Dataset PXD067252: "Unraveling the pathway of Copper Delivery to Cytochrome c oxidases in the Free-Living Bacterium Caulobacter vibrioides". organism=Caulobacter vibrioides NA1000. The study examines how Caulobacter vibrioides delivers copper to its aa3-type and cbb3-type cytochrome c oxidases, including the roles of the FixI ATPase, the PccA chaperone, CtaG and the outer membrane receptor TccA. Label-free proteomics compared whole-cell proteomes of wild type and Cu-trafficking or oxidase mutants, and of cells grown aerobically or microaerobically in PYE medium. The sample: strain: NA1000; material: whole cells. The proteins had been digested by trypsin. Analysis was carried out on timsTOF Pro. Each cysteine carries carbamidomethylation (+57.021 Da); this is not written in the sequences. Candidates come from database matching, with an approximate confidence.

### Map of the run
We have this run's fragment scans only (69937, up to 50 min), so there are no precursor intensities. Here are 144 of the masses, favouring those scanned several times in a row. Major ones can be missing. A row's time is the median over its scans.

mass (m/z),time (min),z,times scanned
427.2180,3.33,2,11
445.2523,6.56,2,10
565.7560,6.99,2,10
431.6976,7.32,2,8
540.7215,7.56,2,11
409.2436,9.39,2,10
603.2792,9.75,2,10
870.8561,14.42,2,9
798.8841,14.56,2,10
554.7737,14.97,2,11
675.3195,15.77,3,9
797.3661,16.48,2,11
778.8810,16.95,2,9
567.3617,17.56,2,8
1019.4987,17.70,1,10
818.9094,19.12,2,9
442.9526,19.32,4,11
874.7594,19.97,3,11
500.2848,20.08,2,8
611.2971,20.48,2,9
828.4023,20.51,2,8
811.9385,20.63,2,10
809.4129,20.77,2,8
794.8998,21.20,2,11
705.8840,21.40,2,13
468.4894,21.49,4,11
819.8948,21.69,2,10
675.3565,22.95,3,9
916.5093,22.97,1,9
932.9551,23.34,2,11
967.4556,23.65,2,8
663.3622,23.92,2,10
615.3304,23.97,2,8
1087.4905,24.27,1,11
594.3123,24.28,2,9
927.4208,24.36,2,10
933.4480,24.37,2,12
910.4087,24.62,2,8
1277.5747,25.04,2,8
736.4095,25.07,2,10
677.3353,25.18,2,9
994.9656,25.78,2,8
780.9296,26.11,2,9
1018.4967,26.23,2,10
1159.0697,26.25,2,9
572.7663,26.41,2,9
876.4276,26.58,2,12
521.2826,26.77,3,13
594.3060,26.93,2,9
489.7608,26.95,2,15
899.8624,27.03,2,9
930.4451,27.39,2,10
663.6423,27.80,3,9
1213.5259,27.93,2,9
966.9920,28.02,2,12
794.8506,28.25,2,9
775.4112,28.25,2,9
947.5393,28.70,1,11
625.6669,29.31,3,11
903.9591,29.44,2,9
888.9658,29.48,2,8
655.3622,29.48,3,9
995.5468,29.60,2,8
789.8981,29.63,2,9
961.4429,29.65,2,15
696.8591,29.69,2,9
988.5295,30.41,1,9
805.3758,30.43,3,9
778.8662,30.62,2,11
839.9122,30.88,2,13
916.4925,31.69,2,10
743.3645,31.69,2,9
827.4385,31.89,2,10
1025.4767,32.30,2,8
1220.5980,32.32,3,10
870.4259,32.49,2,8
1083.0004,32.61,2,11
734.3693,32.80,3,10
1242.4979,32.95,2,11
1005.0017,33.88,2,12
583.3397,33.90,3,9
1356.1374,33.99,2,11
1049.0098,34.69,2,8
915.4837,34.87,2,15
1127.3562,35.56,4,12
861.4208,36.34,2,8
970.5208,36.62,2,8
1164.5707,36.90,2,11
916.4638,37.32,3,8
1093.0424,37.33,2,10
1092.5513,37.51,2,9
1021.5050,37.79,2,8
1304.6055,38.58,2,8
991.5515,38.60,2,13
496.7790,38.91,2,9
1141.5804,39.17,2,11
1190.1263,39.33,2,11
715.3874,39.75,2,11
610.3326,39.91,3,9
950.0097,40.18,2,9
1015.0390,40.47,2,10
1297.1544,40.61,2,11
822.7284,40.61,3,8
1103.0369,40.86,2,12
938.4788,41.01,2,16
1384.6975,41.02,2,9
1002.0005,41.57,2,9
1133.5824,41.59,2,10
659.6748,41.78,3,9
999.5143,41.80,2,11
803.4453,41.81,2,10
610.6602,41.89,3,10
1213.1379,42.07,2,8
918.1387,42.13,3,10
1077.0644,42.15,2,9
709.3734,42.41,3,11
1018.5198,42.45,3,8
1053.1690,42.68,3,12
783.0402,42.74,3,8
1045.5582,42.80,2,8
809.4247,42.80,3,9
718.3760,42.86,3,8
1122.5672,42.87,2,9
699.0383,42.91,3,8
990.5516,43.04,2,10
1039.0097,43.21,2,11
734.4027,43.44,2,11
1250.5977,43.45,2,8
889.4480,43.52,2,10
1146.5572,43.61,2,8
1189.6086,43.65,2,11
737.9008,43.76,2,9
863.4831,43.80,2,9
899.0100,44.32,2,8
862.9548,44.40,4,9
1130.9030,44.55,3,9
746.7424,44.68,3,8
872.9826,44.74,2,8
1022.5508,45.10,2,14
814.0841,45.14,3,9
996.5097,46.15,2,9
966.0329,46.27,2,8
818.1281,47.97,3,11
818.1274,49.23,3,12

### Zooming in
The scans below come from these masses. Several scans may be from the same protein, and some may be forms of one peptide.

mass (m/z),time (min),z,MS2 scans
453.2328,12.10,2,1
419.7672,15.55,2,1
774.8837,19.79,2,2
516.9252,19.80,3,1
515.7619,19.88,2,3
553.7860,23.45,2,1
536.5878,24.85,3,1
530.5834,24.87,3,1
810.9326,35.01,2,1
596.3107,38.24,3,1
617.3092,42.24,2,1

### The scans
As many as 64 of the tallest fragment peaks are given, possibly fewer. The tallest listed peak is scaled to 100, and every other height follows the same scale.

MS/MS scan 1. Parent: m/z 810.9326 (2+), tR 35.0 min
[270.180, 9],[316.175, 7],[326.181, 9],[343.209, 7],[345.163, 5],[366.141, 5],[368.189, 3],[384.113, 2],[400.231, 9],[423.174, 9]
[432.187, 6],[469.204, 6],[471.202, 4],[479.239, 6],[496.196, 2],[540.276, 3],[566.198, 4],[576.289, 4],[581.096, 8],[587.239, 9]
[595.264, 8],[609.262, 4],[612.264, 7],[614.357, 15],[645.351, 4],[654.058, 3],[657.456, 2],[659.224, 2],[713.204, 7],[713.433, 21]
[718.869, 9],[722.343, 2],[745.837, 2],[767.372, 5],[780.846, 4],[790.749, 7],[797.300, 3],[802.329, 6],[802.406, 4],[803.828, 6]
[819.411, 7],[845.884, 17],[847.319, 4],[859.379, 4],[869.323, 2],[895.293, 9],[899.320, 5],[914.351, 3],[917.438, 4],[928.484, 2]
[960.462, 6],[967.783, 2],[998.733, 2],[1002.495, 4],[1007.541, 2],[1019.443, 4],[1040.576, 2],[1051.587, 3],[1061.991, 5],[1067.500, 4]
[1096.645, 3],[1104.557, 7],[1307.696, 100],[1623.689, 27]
Best candidate: LAEPDGPEVVTIGPAR
Est. probability: 0.90
Annotated peaks: y13 at 1307.696 | y7 at 713.433 | y6 at 614.357 | y4 at 400.231 | y14^2 at 718.869 | y3-17 at 326.181 | y3 at 343.209 | y13-18^2 at 645.351

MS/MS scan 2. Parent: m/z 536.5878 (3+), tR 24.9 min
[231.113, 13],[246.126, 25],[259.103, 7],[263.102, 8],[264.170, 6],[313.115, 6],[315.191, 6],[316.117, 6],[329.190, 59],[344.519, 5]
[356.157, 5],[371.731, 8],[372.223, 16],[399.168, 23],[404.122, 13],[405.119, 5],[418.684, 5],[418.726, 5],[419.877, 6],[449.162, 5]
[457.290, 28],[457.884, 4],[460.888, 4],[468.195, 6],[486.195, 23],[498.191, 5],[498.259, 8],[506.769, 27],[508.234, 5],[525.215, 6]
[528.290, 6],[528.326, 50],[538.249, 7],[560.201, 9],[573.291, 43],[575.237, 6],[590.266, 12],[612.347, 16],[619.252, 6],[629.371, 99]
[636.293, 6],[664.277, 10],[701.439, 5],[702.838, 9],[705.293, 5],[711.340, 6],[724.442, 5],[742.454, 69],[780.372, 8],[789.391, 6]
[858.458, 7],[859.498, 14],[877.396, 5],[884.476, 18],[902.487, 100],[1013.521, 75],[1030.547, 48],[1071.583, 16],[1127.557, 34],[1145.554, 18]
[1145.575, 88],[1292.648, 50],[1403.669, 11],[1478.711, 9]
Best candidate: EGEFDQCLTAKPGR
Est. probability: 0.99
Annotated peaks: y8 at 902.487 | y6 at 629.371 | y10 at 1145.575 | y9-17 at 1013.521 | y7 at 742.454 | y3 at 329.190 | y11 at 1292.648 | y5 at 528.326 | y9 at 1030.547 | y10^2 at 573.291 | y10-18 at 1127.557 | y4 at 457.290 | y9-18^2 at 506.769 | y8-18 at 884.476 | y6-17 at 612.347 | internal DQC at 404.122 | y12-18 at 1403.669 | b5-18 at 560.201 | y13 at 1478.711 | y12-17^2 at 702.838 | internal FD at 263.102 | y7^2 at 371.731 | b3 at 316.117 | y6^2 at 315.191 | y12^2 at 711.340 | y7-18 at 724.442

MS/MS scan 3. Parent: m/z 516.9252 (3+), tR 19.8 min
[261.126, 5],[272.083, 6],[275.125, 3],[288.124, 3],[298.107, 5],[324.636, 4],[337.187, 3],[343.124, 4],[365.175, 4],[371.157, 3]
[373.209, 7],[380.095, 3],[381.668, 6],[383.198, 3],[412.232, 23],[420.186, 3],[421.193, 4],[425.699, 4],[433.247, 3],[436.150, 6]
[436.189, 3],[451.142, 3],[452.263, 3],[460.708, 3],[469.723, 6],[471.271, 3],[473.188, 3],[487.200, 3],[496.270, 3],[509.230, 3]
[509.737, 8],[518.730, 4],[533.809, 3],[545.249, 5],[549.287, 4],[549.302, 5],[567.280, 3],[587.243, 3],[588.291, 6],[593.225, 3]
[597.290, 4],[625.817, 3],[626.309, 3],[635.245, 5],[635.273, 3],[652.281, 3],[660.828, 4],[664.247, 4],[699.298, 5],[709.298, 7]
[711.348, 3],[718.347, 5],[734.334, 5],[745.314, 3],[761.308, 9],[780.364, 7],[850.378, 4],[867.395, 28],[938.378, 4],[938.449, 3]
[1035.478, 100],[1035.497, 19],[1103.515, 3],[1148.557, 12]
Best candidate: LDATLPASACHHQK
Est. probability: 0.99
Annotated peaks: y9 at 1035.478 | y7 at 867.395 | y3 at 412.232 | y10 at 1148.557 | y9-17^2 at 509.737 | y6 at 780.364 | y8^2 at 469.723 | y13^2 at 718.347 | y4 at 549.287 | y12^2 at 660.828 | y7-17 at 850.378 | y8-18^2 at 460.708 | internal HH at 275.125 | y9-18^2 at 509.230 | b5-18 at 496.270 | b4-18 at 383.198 | internal PASAC at 487.200

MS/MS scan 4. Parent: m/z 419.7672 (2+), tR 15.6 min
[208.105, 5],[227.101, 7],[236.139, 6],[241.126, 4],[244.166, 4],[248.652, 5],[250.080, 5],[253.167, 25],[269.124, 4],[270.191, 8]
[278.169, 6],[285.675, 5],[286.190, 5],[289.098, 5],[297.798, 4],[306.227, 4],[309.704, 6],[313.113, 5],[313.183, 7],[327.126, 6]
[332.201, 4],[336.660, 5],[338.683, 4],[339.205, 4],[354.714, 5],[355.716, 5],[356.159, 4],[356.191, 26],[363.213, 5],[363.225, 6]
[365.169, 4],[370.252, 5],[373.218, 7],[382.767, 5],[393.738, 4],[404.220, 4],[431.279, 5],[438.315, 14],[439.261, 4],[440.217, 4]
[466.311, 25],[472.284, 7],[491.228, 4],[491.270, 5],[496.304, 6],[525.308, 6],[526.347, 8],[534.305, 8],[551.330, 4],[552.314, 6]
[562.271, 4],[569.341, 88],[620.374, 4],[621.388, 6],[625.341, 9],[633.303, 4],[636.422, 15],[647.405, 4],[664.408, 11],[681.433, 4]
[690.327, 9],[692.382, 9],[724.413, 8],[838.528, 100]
Best candidate: LRPVPTR
Est. probability: 0.99
Annotated peaks: parent at 838.528 | y5 at 569.341 | y3-17 at 356.191 | b2-17 at 253.167 | b4 at 466.311 | a4 at 438.315 | b6 at 664.408 | b2 at 270.191 | y4 at 472.284 | y3 at 373.218 | y5-17 at 552.314 | y6^2 at 363.225 | y6-17^2 at 354.714 | y5-18 at 551.330

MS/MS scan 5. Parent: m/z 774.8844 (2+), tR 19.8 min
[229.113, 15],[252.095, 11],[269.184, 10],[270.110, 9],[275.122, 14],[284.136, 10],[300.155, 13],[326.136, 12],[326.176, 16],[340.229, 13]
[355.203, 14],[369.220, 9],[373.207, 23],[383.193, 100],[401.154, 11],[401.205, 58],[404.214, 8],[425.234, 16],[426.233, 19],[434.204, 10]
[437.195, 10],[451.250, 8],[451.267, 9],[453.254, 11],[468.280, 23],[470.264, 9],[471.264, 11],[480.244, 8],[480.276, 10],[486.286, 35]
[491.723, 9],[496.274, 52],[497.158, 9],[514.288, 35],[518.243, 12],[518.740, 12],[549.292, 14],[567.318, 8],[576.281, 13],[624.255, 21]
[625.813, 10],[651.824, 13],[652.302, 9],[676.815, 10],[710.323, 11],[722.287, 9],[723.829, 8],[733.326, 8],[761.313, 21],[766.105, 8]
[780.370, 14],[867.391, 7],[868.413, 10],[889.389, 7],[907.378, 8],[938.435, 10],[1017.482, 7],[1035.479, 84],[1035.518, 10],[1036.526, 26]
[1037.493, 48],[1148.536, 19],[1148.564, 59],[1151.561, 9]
Same neutral mass as scan 3, in a different charge state and at about the same time. Shared peaks include scan 3's y4, y6, y7, y9 and y10.
Best candidate: LDATLPASACHHQK
Est. probability: 0.99
Annotated peaks: b4-18 at 383.193 | y9 at 1035.479 | y10 at 1148.564 | b4 at 401.205 | b5-18 at 496.274 | b5 at 514.288 | a4 at 373.207 | internal PASACH at 624.255 | y6 at 780.370 | y4 at 549.292 | b3 at 300.155 | y12-18^2 at 651.824 | y9^2 M+1 at 518.740 | y9^2 at 518.243 | y7^2 at 434.204 | y8 at 938.435 | y7 at 867.391 | y9-18 at 1017.482

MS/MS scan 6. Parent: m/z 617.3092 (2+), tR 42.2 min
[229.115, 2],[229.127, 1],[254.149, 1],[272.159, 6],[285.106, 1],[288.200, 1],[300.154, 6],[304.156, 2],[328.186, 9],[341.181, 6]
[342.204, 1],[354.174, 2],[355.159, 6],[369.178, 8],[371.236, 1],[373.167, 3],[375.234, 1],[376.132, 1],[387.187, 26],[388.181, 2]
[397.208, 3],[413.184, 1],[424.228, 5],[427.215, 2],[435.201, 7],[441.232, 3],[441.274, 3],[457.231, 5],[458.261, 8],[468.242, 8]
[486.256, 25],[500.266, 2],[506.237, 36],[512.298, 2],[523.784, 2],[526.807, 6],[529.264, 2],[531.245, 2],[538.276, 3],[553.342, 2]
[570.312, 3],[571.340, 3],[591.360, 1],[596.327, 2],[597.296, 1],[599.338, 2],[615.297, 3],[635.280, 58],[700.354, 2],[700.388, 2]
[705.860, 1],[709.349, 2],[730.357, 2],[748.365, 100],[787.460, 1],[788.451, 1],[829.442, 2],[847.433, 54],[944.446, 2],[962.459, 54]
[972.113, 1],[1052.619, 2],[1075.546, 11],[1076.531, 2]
Best candidate: SALDVLEAMER
Est. probability: 0.99
Annotated peaks: y6 at 748.365 | y5 at 635.280 | y7 at 847.433 | y8 at 962.459 | y4 at 506.237 | b4 at 387.187 | b5 at 486.256 | y9 at 1075.546 | internal LDV at 328.186 | a5 at 458.261 | b5-18 at 468.242 | b4-18 at 369.178 | y3 at 435.201 | internal ALD at 300.154 | b3 at 272.159 | internal DVLE at 457.231 | internal LDVL at 441.274 | y9^2 at 538.276 | b6 at 599.338 | y8-18 at 944.446 | y2 at 304.156 | y6-18 at 730.357 | y9-18^2 at 529.264 | internal VLE at 342.204 | b3-18 at 254.149

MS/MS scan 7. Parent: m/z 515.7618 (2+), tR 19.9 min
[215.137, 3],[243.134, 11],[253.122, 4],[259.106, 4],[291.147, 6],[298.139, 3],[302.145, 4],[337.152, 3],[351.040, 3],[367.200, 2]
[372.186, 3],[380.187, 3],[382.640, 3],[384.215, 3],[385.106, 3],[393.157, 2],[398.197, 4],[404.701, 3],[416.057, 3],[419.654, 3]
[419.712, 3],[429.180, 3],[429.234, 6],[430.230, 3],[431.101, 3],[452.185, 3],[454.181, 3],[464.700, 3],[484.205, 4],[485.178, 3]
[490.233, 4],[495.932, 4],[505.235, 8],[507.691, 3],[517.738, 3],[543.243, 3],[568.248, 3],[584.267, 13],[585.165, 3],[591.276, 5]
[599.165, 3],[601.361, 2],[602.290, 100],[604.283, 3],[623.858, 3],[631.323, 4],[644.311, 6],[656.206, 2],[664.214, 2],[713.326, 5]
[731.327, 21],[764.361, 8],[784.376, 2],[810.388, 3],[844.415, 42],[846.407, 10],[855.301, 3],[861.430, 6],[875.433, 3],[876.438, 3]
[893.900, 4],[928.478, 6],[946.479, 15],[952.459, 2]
Best candidate: SVLEPTNDR
Est. probability: 0.99
Annotated peaks: y5 at 602.290 | y7 at 844.415 | y6 at 731.327 | internal LE at 243.134 | y4 at 505.235 | b4 at 429.234 | y6-18 at 713.326 | y4^2 at 253.122 | internal LE-28 at 215.137

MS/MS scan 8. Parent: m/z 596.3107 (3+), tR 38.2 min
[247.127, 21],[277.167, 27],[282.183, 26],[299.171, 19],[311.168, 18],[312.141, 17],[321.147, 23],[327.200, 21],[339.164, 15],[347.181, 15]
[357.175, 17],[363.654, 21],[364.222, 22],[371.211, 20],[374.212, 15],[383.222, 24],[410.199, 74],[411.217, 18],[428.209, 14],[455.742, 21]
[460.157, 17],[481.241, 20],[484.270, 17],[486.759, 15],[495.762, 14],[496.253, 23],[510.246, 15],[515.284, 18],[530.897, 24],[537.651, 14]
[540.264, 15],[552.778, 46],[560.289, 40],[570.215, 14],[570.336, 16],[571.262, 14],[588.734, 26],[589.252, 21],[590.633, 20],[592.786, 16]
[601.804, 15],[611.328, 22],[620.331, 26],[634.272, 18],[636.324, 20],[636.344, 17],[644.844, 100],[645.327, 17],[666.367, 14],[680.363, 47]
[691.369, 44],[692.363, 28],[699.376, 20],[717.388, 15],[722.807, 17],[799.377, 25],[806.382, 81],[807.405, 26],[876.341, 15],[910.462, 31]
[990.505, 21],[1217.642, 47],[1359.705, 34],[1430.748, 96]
Best candidate: EGGLAAAINALDAHGGPPR
Est. probability: 0.99
Annotated peaks: y13^2 at 644.844 | y15 at 1430.748 | y8 at 806.382 | b5-18 at 410.199 | y14^2 at 680.363 | y12 at 1217.642 | y11^2 at 552.778 | y7 at 691.369 | y14 at 1359.705 | y6 at 620.331 | y10 at 990.505 | internal LAAA at 327.200 | parent-17^3 at 590.633 | b6-18 at 481.241 | y13-17^2 at 636.324 | internal AIN at 299.171 | y16^3 at 515.284 | b4 at 357.175 | b4-18 at 339.164 | y10-18^2 at 486.759 | y10^2 at 495.762 | b5 at 428.209

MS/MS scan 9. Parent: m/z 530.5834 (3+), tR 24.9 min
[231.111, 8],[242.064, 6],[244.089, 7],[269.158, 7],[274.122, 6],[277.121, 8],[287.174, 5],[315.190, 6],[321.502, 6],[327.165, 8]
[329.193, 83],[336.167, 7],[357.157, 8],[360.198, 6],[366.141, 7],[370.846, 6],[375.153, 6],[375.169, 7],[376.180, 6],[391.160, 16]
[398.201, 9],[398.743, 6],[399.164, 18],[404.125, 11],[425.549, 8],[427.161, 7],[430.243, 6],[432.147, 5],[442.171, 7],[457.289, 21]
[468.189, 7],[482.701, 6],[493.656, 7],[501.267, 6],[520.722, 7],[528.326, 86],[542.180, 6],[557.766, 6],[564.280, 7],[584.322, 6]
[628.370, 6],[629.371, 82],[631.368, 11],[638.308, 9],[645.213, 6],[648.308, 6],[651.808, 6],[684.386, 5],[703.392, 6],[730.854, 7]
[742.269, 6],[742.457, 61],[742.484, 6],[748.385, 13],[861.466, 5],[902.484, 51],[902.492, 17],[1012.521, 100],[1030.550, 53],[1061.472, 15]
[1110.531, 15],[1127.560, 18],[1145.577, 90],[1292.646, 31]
Best candidate: unknown

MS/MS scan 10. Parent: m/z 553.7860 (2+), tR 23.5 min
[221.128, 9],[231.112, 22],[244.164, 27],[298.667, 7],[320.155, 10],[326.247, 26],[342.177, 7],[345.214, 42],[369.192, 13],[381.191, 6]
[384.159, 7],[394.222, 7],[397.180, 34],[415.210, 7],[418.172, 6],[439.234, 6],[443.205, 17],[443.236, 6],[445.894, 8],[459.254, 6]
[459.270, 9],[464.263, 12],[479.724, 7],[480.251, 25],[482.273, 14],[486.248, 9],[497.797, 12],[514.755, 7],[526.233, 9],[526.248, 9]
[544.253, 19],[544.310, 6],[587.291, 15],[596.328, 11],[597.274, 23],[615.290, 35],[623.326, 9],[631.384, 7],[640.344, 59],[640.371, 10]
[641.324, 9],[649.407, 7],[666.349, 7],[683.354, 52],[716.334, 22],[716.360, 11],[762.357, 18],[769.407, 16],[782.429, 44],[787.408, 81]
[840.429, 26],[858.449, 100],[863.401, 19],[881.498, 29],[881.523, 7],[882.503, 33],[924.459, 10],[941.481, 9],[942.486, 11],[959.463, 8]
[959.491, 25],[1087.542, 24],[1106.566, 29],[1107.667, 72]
Best candidate: FTAFSAHTPK
Est. probability: 0.99
Annotated peaks: y8 at 858.449 | y7 at 787.408 | y6 at 640.344 | y3 at 345.214 | internal SAHT at 397.180 | parent at 1106.566 | y2 at 244.164 | y8-18 at 840.429 | y9 at 959.491 | y9^2 at 480.251 | b2-18 at 231.112 | b8 at 863.401 | b7 at 762.357 | internal FSAH at 443.205 | y7-18 at 769.407 | y4 at 482.273 | y4-18 at 464.263 | b3 at 320.155 | a2 at 221.128 | y9-18 at 941.481 | y6-17 at 623.326
Apparently also in the isolation window: LIVVSHGVAGR (2+, m/z 554.34): y5 at 459.270 | y6 at 596.328 | b6 at 649.407 | y8 at 782.429 | y9 at 881.498

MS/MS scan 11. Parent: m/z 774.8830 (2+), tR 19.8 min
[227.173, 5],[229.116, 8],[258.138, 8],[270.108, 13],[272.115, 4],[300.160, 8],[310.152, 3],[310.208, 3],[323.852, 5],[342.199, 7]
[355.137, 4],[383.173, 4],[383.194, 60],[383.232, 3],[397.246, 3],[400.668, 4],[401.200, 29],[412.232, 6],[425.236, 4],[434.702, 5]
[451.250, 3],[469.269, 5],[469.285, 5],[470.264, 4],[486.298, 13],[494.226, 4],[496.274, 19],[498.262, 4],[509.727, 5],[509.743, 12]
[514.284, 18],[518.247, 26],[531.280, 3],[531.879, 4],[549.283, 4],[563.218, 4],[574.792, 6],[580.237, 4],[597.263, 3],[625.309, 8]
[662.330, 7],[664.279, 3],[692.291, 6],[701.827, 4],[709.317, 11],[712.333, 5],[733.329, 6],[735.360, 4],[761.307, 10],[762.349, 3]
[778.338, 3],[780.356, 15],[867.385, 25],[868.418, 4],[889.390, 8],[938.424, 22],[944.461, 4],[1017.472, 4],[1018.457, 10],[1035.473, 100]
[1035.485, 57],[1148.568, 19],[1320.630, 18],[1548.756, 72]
The same neutral mass as scan 3, at another charge and at about the same time. Recurring here: scan 3's y3, y4, y6, y7, y9 and y10.
Best candidate: LDATLPASACHHQK
Est. probability: 0.99
Annotated peaks: parent at 1548.756 | b4-18 at 383.194 | y9 at 1035.485 | b4 at 401.200 | y9^2 at 518.247 | y7 at 867.385 | y8 at 938.424 | b5-18 at 496.274 | y10 at 1148.568 | y12 at 1320.630 | b5 at 514.284 | y6 at 780.356 | y5 at 709.317 | y9-17 at 1018.457 | b3 at 300.160 | y11^2 at 625.309 | b2 at 229.116 | y3 at 412.232 | y5-17 at 692.291 | y10^2 at 574.792 | y9-17^2 at 509.727 | y4 at 549.283 | y9-18 at 1017.472 | b13^2 at 701.827 | y4-18 at 531.280

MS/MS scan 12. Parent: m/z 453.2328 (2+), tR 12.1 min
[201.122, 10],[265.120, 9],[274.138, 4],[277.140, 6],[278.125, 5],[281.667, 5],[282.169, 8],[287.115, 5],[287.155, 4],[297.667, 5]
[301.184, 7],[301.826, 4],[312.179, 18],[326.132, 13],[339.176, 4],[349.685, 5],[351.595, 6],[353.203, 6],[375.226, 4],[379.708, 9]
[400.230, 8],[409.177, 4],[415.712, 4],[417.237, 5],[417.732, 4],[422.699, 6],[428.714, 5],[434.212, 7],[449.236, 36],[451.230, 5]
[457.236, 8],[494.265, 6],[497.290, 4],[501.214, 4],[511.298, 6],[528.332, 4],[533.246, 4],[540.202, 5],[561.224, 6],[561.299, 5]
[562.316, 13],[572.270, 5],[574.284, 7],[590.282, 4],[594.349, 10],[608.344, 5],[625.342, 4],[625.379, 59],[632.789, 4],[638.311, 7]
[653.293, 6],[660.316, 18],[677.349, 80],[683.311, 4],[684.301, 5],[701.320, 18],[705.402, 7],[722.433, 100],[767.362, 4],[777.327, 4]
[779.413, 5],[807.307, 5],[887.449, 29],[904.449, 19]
Best candidate: EVDLHHR
Est. probability: 0.85
Annotated peaks: y5 at 677.349 | y3 at 449.236 | y2 at 312.179 | y5-17 at 660.316 | b3-18 at 326.132 | y4 at 562.316 | a2 at 201.122 | y6-18^2 at 379.708 | b4 at 457.236 | y4^2 at 281.667 | y5^2 at 339.176

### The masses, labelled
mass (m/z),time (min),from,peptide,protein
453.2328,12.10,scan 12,EVDLHHR,Phospholipase D (A0A0H3C739)
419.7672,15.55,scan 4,LRPVPTR,Phospholipase D (A0A0H3C739)
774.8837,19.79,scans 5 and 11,LDATLPASACHHQK,Phospholipase D (A0A0H3C739)
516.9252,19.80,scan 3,LDATLPASACHHQK,Phospholipase D (A0A0H3C739)
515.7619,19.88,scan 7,SVLEPTNDR,Conserved transmembrane protein (A0A0H3CB75)
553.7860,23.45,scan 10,FTAFSAHTPK,Phospholipase D (A0A0H3C739)
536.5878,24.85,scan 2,EGEFDQCLTAKPGR,Uncharacterized protein (A0A0H3C4U1)
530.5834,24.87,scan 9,unlabelled,-
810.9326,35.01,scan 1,LAEPDGPEVVTIGPAR,Phospholipase D (A0A0H3C739)
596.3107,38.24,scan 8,EGGLAAAINALDAHGGPPR,Phospholipase D (A0A0H3C739)
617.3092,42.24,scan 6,SALDVLEAMER,Phospholipase D (A0A0H3C739)

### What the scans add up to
- Scans 1, 3, 4, 5, 6, 8, 10, 11 and 12: 7 peptides of Phospholipase D (CCNA_00556, A0A0H3C739). These scans cover residues 130-143, 295-310, 333-349, 415-444 and 446-452 of its 505 residues.